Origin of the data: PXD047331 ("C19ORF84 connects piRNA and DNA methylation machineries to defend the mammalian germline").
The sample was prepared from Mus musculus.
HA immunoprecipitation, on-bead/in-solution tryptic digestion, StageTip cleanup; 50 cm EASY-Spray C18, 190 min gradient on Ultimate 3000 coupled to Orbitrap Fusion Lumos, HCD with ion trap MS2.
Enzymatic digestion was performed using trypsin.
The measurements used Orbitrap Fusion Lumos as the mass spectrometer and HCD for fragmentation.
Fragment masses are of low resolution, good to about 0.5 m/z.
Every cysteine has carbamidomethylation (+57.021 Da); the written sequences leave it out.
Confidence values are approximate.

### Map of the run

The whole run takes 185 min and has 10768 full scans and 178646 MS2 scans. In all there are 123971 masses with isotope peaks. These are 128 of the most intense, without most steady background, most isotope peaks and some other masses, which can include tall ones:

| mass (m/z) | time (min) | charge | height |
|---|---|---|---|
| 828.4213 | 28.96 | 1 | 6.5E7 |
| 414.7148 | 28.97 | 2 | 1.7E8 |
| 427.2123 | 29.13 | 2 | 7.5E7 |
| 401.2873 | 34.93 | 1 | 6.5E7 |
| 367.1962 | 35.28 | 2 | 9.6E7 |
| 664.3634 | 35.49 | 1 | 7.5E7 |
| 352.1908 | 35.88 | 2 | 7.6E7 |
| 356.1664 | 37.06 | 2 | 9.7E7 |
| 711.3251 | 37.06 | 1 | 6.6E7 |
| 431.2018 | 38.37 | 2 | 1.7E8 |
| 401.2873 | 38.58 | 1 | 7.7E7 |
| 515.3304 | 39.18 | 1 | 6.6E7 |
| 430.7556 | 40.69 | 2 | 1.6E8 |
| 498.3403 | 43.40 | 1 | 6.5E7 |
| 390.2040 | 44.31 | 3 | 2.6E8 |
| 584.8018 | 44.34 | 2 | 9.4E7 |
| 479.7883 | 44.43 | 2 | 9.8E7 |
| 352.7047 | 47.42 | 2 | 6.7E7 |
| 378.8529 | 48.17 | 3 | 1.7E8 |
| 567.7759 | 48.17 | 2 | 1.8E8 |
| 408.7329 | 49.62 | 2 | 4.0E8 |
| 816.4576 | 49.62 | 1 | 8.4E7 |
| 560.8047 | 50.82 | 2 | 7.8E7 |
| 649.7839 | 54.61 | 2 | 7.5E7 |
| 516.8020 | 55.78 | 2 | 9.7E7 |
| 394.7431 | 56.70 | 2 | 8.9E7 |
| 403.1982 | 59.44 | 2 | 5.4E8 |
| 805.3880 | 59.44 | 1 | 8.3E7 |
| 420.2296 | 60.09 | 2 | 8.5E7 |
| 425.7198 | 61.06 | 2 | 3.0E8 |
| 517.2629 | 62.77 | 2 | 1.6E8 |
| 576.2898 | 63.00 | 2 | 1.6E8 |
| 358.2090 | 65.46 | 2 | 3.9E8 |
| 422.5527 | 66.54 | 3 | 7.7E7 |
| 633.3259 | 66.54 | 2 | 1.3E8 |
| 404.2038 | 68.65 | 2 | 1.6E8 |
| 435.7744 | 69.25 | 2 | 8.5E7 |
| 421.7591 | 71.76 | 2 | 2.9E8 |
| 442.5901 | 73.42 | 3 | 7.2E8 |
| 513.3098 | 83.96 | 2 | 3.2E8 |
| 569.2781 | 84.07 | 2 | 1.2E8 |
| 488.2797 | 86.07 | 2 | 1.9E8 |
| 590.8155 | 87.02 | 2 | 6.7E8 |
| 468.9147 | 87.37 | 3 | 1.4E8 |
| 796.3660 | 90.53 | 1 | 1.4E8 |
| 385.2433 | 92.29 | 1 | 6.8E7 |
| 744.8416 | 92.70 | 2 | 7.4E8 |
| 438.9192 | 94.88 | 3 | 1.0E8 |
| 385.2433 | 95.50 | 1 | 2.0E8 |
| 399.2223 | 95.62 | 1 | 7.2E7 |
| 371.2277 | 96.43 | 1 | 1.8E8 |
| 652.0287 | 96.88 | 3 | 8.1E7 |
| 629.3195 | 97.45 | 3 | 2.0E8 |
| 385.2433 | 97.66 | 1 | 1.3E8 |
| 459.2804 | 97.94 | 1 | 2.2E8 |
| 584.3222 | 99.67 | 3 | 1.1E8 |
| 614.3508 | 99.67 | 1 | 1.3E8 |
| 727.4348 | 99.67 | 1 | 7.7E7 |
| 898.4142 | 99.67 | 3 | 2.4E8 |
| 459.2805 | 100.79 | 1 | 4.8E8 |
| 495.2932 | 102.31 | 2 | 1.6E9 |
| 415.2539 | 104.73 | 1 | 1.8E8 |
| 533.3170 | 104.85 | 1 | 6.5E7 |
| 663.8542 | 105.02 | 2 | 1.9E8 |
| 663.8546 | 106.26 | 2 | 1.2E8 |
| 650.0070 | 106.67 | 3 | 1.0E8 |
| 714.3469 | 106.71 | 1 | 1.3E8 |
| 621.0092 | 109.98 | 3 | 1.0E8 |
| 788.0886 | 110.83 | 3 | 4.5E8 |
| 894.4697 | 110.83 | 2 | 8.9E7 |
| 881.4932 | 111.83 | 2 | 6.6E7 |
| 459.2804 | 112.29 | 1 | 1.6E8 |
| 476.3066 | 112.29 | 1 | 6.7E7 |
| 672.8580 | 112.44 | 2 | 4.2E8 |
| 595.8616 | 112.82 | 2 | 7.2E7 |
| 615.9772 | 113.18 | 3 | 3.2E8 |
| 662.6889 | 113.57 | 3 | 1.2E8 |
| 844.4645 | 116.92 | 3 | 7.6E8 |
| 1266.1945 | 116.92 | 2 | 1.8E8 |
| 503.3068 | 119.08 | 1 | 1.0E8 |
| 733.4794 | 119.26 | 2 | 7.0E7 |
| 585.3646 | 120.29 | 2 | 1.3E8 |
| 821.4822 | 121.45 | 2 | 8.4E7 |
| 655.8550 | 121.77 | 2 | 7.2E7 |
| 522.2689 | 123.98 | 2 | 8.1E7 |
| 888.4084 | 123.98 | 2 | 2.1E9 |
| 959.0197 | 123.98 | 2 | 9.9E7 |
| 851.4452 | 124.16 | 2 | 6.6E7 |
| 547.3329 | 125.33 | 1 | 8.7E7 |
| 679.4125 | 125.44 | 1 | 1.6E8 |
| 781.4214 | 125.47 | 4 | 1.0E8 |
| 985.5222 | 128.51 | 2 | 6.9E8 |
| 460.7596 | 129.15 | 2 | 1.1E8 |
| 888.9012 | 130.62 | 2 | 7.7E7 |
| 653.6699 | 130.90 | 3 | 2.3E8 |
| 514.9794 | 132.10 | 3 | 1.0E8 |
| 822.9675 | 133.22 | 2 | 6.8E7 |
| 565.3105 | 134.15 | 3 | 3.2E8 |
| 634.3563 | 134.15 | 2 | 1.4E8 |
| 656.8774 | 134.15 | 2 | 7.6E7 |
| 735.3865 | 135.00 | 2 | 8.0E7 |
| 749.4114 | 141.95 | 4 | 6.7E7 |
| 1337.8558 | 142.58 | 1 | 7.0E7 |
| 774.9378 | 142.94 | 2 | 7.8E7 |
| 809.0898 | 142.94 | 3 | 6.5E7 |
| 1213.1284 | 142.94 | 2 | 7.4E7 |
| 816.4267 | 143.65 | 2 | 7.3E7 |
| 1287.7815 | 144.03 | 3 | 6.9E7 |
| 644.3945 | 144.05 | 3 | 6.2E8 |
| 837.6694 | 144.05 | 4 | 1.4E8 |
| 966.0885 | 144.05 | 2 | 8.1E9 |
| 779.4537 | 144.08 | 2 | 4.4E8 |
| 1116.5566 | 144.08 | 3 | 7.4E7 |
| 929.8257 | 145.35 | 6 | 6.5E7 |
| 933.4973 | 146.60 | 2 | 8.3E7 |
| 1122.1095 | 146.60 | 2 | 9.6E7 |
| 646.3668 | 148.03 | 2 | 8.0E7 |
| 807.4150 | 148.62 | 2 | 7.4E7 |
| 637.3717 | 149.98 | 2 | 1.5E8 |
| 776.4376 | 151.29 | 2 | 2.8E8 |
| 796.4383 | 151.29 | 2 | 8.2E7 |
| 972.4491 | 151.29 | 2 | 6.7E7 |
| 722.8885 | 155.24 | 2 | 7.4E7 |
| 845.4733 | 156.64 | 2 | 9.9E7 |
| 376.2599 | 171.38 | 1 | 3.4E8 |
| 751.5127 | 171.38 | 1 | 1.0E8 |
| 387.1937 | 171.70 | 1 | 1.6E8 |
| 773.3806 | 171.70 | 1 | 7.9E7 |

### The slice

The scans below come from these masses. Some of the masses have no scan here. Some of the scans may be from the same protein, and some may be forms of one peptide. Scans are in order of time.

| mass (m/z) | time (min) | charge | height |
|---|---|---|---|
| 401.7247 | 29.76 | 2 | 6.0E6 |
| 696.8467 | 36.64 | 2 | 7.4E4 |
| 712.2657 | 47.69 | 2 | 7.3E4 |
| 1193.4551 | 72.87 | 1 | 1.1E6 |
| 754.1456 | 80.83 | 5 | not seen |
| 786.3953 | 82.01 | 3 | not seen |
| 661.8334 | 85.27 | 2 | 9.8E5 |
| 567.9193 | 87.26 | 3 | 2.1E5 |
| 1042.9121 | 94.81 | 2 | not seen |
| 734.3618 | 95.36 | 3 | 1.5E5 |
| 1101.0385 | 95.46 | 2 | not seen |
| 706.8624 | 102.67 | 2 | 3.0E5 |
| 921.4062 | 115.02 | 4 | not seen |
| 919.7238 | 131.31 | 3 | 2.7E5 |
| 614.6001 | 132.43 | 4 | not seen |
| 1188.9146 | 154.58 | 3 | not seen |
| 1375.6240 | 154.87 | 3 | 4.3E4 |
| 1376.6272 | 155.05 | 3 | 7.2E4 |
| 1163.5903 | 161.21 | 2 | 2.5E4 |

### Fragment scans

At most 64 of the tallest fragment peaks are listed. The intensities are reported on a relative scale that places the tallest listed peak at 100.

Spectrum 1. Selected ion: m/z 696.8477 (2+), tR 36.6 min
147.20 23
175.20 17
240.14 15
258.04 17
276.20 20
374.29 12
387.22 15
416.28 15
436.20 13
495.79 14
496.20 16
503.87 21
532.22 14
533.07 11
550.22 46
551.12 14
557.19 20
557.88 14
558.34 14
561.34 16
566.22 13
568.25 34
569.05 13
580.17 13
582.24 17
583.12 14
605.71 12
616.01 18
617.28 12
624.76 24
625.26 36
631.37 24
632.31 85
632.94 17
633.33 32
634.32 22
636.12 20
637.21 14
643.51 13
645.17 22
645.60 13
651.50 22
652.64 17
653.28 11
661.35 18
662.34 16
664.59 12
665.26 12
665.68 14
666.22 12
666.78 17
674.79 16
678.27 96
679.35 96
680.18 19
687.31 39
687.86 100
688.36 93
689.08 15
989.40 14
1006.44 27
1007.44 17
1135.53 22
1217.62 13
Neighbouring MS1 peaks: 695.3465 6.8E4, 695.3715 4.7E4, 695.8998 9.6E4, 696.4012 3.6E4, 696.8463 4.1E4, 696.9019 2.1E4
Interpretation: GSIESEEKEKEK (99%)
Protein: Arginyl-tRNA--protein transferase 1 (Ate1, Q9Z2A5)
Labelled peaks: y1 (147.20); b3-H2O (240.14); b3 (258.04); y2 (276.20); b4 (387.22); y8^2+ (503.87); y9^2+ (568.25); y10^2+ (625.26); y5 (661.35); parent-H2O^2+ (687.86); b9 (989.40); y8 (1006.44); y8 13C (1007.44); y9 (1135.53)

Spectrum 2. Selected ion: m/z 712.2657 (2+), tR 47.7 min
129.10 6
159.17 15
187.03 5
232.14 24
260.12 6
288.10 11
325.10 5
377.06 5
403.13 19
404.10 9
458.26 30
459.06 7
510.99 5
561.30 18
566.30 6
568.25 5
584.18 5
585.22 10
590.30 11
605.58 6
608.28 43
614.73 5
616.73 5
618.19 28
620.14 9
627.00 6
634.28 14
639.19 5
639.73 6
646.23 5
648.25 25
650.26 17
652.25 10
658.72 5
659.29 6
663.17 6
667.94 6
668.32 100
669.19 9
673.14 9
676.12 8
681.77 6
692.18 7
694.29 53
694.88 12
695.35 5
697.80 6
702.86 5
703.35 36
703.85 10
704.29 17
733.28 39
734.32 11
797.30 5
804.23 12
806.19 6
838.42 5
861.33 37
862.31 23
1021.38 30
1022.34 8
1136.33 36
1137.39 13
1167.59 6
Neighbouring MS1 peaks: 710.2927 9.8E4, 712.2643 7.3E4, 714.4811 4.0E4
Interpretation: TGEDCGADCPEGR (99%)
Protein: Multiple epidermal growth factor-like domains protein 6 (Megf6, Q80V70)
Labelled peaks: b2 (159.17); y2 (232.14); a3 (260.12); b3 (288.10); b4 (403.13); y4 (458.26); y4 13C (459.06); y5 (618.19); b6 (620.14); a7 (663.17); b7-H2O (673.14); parent-H2O^2+ (703.35); y6 (733.28); y6 13C (734.32); y7 (804.23); b8 (806.19); y8 (861.33); y8 13C (862.31); y9 (1021.38); y9 13C (1022.34); y10 (1136.33); y10 13C (1137.39)

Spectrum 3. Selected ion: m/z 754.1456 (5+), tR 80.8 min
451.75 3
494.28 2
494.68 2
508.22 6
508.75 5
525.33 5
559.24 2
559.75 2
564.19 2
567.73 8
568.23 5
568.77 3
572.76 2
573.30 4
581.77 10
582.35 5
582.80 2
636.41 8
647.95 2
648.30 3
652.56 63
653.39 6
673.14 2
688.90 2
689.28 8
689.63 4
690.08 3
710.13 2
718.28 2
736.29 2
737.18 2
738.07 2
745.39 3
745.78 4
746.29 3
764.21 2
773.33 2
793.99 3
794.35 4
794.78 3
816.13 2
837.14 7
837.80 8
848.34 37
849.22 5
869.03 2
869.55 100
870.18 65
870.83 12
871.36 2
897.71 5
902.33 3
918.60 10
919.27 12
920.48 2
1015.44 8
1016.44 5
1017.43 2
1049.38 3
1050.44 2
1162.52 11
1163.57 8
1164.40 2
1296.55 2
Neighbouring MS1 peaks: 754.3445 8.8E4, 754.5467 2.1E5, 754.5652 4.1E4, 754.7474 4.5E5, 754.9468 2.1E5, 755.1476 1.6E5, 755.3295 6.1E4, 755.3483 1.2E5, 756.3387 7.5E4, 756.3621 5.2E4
Interpretation: unknown

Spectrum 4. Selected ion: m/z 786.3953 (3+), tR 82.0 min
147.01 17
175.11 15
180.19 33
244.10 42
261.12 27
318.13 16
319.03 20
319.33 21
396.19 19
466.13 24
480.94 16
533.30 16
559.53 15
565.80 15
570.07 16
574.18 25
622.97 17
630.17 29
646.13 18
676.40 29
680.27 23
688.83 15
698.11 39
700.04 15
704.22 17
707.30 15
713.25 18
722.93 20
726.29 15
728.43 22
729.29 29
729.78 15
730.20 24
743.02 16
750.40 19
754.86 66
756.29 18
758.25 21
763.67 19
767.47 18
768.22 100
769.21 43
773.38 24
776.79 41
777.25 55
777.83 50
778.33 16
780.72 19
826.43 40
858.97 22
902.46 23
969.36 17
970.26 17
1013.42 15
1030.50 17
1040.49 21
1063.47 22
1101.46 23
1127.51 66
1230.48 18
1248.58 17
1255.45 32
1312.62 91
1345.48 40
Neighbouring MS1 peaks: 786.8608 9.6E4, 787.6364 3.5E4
Interpretation: RM[+15.9949]QQASAAASEAQGQPVCLLPK (90%)
Protein: Arginyl-tRNA--protein transferase 1 (Ate1, Q9Z2A5)
Labelled peaks: y1 (147.01); y2 (244.10); b9^2+ (466.13); b11^2+ (574.18); y5 (630.17); y6 (729.29); y7 (826.43); y21^2+ (1101.46)

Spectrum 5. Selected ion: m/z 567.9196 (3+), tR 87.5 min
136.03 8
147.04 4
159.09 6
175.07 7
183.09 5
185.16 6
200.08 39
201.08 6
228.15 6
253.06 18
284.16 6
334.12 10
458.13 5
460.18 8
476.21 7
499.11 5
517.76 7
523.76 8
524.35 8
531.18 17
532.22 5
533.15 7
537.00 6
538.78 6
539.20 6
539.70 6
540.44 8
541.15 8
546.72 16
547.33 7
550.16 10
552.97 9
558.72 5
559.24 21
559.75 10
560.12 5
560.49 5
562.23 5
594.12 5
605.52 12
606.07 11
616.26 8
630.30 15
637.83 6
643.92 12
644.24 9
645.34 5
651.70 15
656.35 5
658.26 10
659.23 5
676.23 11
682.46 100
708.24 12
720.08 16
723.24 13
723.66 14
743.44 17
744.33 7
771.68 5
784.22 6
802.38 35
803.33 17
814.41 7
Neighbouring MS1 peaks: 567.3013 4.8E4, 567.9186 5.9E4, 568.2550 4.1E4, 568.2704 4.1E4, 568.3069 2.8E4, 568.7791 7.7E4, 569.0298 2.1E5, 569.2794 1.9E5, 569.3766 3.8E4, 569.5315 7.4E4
Interpretation: SPM[+15.9949]CEYM[+15.9949]INFIHK (90%)
Protein: Transcriptional enhancer factor TEF-1 (Tead1, P30051) (or a close relative)
Labelled peaks: Imm-Y (136.03); y1 (147.04); b2 (185.16); y2 (284.16); y7^2+ (460.18); y9^2+ (606.07); b10-H2O^2+ (644.24); y5 (658.26); y5 13C (659.23); b6 (784.22)

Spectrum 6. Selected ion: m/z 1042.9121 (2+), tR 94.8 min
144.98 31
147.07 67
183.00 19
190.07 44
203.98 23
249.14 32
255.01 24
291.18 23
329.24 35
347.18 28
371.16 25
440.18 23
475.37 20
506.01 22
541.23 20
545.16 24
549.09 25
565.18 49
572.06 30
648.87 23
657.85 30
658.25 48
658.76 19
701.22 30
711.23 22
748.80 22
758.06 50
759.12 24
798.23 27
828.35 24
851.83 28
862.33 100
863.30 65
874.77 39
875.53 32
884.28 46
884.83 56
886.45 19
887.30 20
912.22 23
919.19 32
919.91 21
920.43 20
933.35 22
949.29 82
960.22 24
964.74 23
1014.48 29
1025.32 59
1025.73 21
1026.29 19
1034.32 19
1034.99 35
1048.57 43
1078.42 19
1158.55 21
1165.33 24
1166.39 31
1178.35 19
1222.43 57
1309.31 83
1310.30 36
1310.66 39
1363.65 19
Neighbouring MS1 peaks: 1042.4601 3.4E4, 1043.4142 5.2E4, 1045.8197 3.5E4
Interpretation: [+42.0106]-M[+15.9949]EPSSWSGSESPAENM[+15.9949]ER (99%)
Protein: Transcriptional enhancer factor TEF-1 (Tead1, P30051)
Labelled peaks: b1 (190.07); a2 (291.18); y4 (565.18); b5-H2O (572.06); y13^2+ (748.80); y7 (862.33); y16^2+ (884.28); y8 (949.29); y9 (1078.42); y10 (1165.33); y11 (1222.43); y12 (1309.31); y12 13C (1310.30)

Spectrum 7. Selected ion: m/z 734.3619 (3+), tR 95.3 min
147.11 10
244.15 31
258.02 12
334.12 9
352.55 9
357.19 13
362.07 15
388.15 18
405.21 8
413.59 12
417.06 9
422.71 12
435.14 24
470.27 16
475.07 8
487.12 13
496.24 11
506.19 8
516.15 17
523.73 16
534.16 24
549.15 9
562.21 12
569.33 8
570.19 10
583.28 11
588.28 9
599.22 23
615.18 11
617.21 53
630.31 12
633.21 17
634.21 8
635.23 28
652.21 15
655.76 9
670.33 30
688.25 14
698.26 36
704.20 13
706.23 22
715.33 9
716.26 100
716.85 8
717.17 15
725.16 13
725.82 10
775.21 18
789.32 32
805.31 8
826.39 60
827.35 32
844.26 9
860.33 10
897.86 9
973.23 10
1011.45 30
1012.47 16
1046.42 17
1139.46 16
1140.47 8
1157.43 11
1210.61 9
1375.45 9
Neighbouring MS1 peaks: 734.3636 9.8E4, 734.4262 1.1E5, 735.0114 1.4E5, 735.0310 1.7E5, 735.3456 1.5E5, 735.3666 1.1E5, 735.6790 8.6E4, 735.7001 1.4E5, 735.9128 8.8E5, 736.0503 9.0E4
Compared with scan 4, the neutral mass is about 156.10 Da lighter. The peaks in common include scan 4's y1, y2, y5 and y7. Shifted by that mass, divided by the ion's charge: scan 4's b11^2+ to 496.24 (b10^2+ here).
Interpretation: M[+15.9949]QQASAAASEAQGQPVCLLPK (99%)
Protein: Arginyl-tRNA--protein transferase 1 (Ate1, Q9Z2A5)
Labelled peaks: y1 (147.11); y2 (244.15); b2-H2O (258.02); y3 (357.19); y4 (470.27); b4 (475.07); b10-H2O^2+ (487.12); b10^2+ (496.24); y9^2+ (506.19); a5 (534.16); b5 (562.21); y10^2+ (570.19); b6-H2O or b13-H2O^2+ (615.18); y5 (630.31); b6 (633.21); b6 13C (634.21); y12^2+ (670.33); b14^2+ (688.25); b7 (704.20); b8 (775.21); y7 (826.39); y7 13C (827.35); b9-H2O (844.26); y9 (1011.45); y9 13C (1012.47); y10 (1139.46); y10 13C (1140.47); y11 (1210.61); b14 (1375.45)

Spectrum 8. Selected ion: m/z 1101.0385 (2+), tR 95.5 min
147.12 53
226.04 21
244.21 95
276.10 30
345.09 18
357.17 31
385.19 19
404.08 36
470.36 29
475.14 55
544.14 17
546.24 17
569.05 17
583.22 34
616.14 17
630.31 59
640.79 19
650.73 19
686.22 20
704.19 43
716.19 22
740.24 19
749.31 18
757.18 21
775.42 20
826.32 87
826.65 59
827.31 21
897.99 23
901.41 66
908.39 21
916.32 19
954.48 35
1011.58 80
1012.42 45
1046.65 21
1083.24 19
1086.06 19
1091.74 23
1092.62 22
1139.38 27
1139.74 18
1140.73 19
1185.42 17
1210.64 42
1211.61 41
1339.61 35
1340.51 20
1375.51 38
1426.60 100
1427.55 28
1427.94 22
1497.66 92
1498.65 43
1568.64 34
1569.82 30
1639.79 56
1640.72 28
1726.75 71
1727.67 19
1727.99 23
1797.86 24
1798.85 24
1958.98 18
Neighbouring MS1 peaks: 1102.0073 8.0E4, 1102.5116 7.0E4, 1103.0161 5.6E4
Same neutral mass as scan 7, at another charge and at about the same time. Recurring here: that scan's y2, y3, y4, y5, y7, y9, y10 and y11.
Interpretation: M[+15.9949]QQASAAASEAQGQPVCLLPK (99%)
Protein: Arginyl-tRNA--protein transferase 1 (Ate1, Q9Z2A5)
Labelled peaks: y1 (147.12); y2-H2O (226.04); y2 (244.21); b2 (276.10); y3 (357.17); b3 (404.08); y4 (470.36); b4 (475.14); b5-H2O (544.14); b6-NH3 (616.14); y5 (630.31); b7-H2O (686.22); b7 (704.19); y14^2+ (749.31); b8-H2O (757.18); b8 (775.42); y7 (826.32); y8 (954.48); y9 (1011.58); y9 13C (1012.42); parent-H2O^2+ (1091.74); y10 (1139.74); y11 (1210.64); y12 (1339.61); y12 13C (1340.51); b14 (1375.51); y13 (1426.60); y13 13C (1427.55); y14 (1497.66); y14 13C (1498.65); y15 (1568.64); y15 13C (1569.82); y16 (1639.79); y16 13C (1640.72); y17 (1726.75); y17 13C (1727.67); y18 (1797.86); y18 13C (1798.85)

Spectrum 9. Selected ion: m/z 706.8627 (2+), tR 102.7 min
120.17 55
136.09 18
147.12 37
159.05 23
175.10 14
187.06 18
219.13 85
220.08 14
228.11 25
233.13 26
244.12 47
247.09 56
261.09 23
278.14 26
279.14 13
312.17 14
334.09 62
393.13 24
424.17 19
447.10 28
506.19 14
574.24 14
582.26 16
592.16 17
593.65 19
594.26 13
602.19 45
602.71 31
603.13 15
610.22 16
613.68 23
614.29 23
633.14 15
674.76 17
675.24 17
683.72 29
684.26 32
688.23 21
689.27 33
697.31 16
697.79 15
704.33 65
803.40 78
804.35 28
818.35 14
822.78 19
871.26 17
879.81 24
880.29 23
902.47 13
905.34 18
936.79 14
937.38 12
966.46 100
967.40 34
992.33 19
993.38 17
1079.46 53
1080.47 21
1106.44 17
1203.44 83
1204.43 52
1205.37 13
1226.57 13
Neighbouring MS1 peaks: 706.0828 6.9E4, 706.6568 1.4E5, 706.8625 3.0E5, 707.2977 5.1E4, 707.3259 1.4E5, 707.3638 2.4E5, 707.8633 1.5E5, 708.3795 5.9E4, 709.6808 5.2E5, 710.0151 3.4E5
Interpretation: SVM[+15.9949]LYVAEM[+15.9949]IPK (99%)
Protein: Signal recognition particle 19 kDa protein (Srp19, Q9D104)
Labelled peaks: Imm-Y (136.09); y1 (147.12); a2 (159.05); b2 (187.06); y2 (244.12); b3 (334.09); b4 (447.10); a5 (582.26); b5-H2O (592.16); b5 (610.22); y10^2+ (613.68); y5 (633.14); parent-H2O^2+ (697.79); y6 (704.33); y7 (803.40); y7 13C (804.35); y8 (966.46); y8 13C (967.40); y9 (1079.46); y9 13C (1080.47); y10 (1226.57)

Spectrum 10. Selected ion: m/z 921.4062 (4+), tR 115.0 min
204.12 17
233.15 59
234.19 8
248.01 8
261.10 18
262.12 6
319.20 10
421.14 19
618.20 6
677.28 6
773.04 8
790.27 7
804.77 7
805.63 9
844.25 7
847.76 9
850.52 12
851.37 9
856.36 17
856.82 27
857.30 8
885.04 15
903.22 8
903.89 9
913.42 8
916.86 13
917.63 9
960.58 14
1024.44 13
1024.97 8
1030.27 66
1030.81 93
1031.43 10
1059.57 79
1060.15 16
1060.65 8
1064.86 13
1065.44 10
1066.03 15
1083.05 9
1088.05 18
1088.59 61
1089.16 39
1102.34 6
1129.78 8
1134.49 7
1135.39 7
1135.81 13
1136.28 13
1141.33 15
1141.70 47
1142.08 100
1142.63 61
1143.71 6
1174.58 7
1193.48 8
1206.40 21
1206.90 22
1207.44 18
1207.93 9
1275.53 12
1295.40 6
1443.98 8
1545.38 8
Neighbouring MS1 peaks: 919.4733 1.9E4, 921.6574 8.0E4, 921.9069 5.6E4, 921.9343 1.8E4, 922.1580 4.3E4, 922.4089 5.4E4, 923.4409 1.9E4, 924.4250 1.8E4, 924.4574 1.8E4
Interpretation: FLCSSPLEAEHPADGPECGYGSFHQQYWLDGK (90%)
Protein: Arginyl-tRNA--protein transferase 1 (Ate1, Q9Z2A5)
Labelled peaks: y2 (204.12); a2 (233.15); b2 (261.10); y3 (319.20); b3 (421.14); y5 (618.20); y21^3+ (804.77); y22^3+ (850.52); y27^3+ (1030.27); y28^3+ (1059.57); y18^2+ (1064.86); y29^3+ (1088.59); b10 (1134.49); b10 13C (1135.39); y30^3+ (1141.70); y9 (1174.58); y21^2+ (1206.90); y22^2+ (1275.53)

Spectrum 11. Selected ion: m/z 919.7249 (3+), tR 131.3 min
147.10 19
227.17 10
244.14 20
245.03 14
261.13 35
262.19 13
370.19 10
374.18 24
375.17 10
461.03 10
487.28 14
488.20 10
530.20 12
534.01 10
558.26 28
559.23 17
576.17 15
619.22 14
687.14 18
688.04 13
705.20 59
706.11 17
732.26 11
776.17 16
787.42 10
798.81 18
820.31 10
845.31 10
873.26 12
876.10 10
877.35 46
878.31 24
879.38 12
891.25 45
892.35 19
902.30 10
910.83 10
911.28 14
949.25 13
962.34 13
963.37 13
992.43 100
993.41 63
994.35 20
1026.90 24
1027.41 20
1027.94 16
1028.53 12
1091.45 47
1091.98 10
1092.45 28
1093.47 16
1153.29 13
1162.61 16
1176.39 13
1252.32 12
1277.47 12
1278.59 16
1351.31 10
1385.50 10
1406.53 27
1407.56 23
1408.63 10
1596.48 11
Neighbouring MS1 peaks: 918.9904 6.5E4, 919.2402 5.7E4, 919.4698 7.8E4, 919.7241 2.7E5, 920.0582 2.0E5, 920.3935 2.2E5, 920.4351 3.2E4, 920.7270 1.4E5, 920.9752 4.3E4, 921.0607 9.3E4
Interpretation: GNCEDEPM[+15.9949]DSTVEDAVDGDFALINK (98%)
Protein: Arginyl-tRNA--protein transferase 1 (Ate1, Q9Z2A5)
Labelled peaks: y1 (147.10); y4^2+ or y2-NH3 (244.14); y2 (261.13); y3 (374.18); b4 (461.03); y4 (487.28); y5 (558.26); b5 (576.17); b6-H2O (687.14); b6 or y6 (705.20); y7 (820.31); y8 (877.35); y8 13C (878.31); b8 (949.25); y9 (992.43); y9 13C (993.41); b19^2+ or y19^2+ (1026.90); y10 or y20^2+ (1091.45); y11 (1162.61); b11 (1252.32); y12 (1277.47); b12 (1351.31); y13 (1406.53); y13 13C (1407.56)

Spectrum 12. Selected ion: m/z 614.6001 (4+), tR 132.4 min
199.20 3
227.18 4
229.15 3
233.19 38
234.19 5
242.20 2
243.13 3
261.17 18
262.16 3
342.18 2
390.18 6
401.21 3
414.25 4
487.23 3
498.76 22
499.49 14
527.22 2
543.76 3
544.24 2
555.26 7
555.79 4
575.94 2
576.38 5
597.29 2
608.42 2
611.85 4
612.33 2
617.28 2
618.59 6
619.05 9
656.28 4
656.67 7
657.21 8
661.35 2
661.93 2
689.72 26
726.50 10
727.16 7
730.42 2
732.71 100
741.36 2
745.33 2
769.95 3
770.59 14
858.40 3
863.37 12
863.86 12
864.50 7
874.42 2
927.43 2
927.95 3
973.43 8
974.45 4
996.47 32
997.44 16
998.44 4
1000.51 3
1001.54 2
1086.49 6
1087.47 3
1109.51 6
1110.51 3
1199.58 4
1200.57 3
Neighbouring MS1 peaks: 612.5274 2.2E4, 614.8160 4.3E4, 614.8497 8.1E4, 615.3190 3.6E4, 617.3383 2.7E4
Interpretation: FLEVIKPFCVILPEIQKPER (99%)
Protein: Protein transport protein Sec61 subunit alpha isoform 1 (Sec61a1, P61620)
Labelled peaks: a2 (233.19); b2-H2O (243.13); b2 (261.17); b3 (390.18); y3 (401.21); b7^2+ (414.25); y8^2+ (498.76); y10^2+ (611.85); b10^2+ (617.28); y15^3+ (619.05); y5 (657.21); y11^2+ (661.35); y17^3+ (689.72); y18-H2O^3+ (726.50); b6 (730.42); y18^3+ (732.71); y6 or b13-NH3^2+ (770.59); y14^2+ (863.86); y8 (996.47); y8 13C (997.44); y9 (1109.51); y9 13C (1110.51)

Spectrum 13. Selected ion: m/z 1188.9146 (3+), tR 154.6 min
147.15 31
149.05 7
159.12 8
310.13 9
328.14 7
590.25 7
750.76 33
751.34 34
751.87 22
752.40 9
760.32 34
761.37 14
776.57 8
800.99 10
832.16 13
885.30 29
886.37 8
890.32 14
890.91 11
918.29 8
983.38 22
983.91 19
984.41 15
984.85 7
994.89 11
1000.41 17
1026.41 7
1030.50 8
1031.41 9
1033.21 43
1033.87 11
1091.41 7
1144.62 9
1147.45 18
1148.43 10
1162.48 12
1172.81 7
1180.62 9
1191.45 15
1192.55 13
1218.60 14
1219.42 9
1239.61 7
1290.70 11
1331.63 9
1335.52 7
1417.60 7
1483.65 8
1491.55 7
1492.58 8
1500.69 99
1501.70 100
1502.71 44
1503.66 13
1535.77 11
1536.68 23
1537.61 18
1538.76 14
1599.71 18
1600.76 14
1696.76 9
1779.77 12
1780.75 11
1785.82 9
Interpretation: GQYRPSDLLCPETYVWVPIEQCLPSLDNSK (90%)
Protein: Arginyl-tRNA--protein transferase 1 (Ate1, Q9Z2A5)
Labelled peaks: y1 (147.15); Imm-W (159.12); y13^2+ (751.34); y7 (760.32); y7 13C (761.37); b15^2+ (890.32); b16^2+ (983.38); b9 (1030.50); b17^2+ (1033.21); a10 (1162.48); y11 (1290.70); y13-NH3 (1483.65); y13 (1500.69); y13 13C (1501.70); y14 (1599.71); y14 13C (1600.76); b15 (1779.77); b15 13C (1780.75); y15 (1785.82)

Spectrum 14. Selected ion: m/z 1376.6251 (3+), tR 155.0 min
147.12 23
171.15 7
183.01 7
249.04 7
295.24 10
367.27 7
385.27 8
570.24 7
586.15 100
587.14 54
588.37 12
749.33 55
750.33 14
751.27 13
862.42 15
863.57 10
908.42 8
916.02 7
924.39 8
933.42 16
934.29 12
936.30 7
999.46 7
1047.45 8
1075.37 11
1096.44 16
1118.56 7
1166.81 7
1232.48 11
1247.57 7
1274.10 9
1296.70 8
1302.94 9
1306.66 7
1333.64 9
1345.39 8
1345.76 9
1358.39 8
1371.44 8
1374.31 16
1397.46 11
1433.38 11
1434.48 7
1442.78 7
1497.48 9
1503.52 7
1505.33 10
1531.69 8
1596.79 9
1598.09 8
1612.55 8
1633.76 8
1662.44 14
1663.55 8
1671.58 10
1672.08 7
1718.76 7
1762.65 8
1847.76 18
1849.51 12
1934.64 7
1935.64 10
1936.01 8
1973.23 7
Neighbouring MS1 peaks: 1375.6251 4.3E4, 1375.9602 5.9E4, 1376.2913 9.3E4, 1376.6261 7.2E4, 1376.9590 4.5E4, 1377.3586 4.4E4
Interpretation: M[+15.9949]SDSADKPIDNDAEGVWSPDIEQSFQEALAIYPPCGR as its M+3 isotope (85%)
Protein: Transcriptional enhancer factor TEF-1 (Tead1, P30051)
Labelled peaks: y5 (586.15); y6 (749.33); y6 13C (750.33); y7 (862.42); y7 13C (863.57); b17^2+ (924.39); y8 (933.42); y18^2+ (1047.45); y19^2+ (1096.44); y21^2+ (1232.48); b24^2+ (1302.94); b29^2+ (1596.79); a16 (1633.76); y15-H2O (1718.76); b17 (1847.76); b18 (1934.64); b18 13C (1935.64)

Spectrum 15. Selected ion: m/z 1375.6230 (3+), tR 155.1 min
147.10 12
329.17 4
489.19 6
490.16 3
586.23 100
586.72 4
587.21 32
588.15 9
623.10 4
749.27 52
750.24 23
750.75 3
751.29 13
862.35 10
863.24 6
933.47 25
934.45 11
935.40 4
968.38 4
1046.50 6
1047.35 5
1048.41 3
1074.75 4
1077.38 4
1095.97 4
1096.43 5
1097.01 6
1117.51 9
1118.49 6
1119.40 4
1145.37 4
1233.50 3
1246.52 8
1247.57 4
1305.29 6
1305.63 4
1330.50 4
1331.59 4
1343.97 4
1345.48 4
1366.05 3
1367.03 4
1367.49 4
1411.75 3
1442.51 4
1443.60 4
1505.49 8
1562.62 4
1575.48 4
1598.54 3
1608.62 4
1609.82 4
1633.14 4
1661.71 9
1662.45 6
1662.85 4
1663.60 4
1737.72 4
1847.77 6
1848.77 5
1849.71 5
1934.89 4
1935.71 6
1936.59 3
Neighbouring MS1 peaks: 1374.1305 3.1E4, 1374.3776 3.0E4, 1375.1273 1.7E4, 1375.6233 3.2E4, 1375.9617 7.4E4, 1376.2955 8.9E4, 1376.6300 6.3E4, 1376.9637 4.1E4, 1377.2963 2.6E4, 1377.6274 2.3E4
Interpretation: M[+15.9949]SDSADKPIDNDAEGVWSPDIEQSFQEALAIYPPCGR (98%)
Protein: Transcriptional enhancer factor TEF-1 (Tead1, P30051)
Labelled peaks: y4 (489.19); y5 (586.23); b6 (623.10); y6 (749.27); y6 13C (750.24); y7 (862.35); y7 13C (863.24); y8 or y16^2+ (933.47); b18^2+ (968.38); y9 (1046.50); y19^2+ (1095.97); y10 (1117.51); y10 13C (1118.49); y11 (1246.52); y11 13C (1247.57); b12 (1305.63); b14 (1505.49); b15 (1562.62); y14 (1608.62); y14 13C (1609.82); b16 (1661.71); b17 (1847.77); b18 (1934.89)

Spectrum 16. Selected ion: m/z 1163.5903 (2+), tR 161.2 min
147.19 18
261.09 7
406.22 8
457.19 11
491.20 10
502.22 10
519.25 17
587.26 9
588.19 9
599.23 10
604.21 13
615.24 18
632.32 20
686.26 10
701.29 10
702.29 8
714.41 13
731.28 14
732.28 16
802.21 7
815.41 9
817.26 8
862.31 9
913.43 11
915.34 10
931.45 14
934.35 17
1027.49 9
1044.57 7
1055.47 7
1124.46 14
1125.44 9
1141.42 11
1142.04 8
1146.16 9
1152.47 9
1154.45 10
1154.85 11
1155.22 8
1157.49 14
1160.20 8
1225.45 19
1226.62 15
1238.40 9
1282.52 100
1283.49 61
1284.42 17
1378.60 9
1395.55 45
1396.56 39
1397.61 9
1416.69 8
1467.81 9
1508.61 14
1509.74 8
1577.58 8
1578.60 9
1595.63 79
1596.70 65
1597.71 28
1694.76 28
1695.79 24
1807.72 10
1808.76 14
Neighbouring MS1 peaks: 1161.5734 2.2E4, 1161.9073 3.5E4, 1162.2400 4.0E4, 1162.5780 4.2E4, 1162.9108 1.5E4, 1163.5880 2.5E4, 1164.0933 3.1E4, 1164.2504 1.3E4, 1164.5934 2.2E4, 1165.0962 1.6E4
Interpretation: FSGNLLVSLLGTW[+3.9949]SDTSSGGPAR (90%)
Protein: Protein transport protein Sec61 subunit alpha isoform 1 (Sec61a1, P61620)
Labelled peaks: b4 (406.22); y5 (457.19); a5 (491.20); b5-NH3 (502.22); b5 (519.25); a6 or y12-H2O^2+ (604.21); b6-NH3 (615.24); b6 (632.32); b7-NH3 (714.41); b7 (731.28); y8 (732.28); b9-H2O (913.43); b9 (931.45); y10 (934.35); b10-NH3 (1027.49); b10 (1044.57); y11 (1124.46); y11 13C (1125.44); parent-H2O^2+ (1154.85); y12 (1225.45); y12 13C (1226.62); y13 (1282.52); y13 13C (1283.49); y14-NH3 (1378.60); y14 (1395.55); y14 13C (1396.56); y15 (1508.61); y15 13C (1509.74); y16-NH3 (1578.60); y16 (1595.63); y16 13C (1596.70); y17 (1694.76); b16 (1695.79); y18 (1807.72)

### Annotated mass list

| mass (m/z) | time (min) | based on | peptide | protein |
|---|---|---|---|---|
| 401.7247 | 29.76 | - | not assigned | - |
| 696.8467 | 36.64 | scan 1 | GSIESEEKEKEK | Ate1 |
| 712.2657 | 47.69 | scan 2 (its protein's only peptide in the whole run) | TGEDCGADCPEGR | Megf6 (rests on one peptide) |
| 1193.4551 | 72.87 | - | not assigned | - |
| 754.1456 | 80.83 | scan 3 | not assigned | - |
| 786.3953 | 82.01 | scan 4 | RM[+15.9949]QQASAAASEAQGQPVCLLPK | Ate1 |
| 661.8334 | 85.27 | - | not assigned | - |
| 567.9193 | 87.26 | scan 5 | SPM[+15.9949]CEYM[+15.9949]INFIHK | Tead1 (or a close relative) |
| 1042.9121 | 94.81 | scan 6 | [+42.0106]-M[+15.9949]EPSSWSGSESPAENM[+15.9949]ER | Tead1 |
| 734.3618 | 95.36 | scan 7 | M[+15.9949]QQASAAASEAQGQPVCLLPK | Ate1 |
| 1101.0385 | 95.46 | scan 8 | M[+15.9949]QQASAAASEAQGQPVCLLPK | Ate1 |
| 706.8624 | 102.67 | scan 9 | SVM[+15.9949]LYVAEM[+15.9949]IPK | Srp19 |
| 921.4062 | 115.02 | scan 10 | FLCSSPLEAEHPADGPECGYGSFHQQYWLDGK | Ate1 |
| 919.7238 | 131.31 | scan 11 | GNCEDEPM[+15.9949]DSTVEDAVDGDFALINK | Ate1 |
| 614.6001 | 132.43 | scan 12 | FLEVIKPFCVILPEIQKPER | Sec61a1 |
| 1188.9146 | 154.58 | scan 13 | GQYRPSDLLCPETYVWVPIEQCLPSLDNSK | Ate1 |
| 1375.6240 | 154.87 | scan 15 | M[+15.9949]SDSADKPIDNDAEGVWSPDIEQSFQEALAIYPPCGR | Tead1 |
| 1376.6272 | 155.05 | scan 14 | M[+15.9949]SDSADKPIDNDAEGVWSPDIEQSFQEALAIYPPCGR as its M+3 isotope | Tead1 |
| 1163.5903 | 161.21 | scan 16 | FSGNLLVSLLGTW[+3.9949]SDTSSGGPAR | Sec61a1 |

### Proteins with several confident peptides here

- Scans 1, 4, 7, 8, 10, 11 and 13: 6 peptides of Arginyl-tRNA--protein transferase 1 (Ate1, Q9Z2A5). These scans cover residues 109-133, 148-159, 222-243, 316-347 and 418-447 of its 516 residues.
- Scans 5, 6, 14 and 15: 3 peptides of Transcriptional enhancer factor TEF-1 (Tead1, P30051). These scans cover residues 1-55 and 356-368 of its 426 residues. 1 of the peptides could also come from a close relative.
- Scans 12 and 16: 2 peptides of Protein transport protein Sec61 subunit alpha isoform 1 (Sec61a1, P61620). These scans cover residues 5-24 and 312-334 of its 476 residues.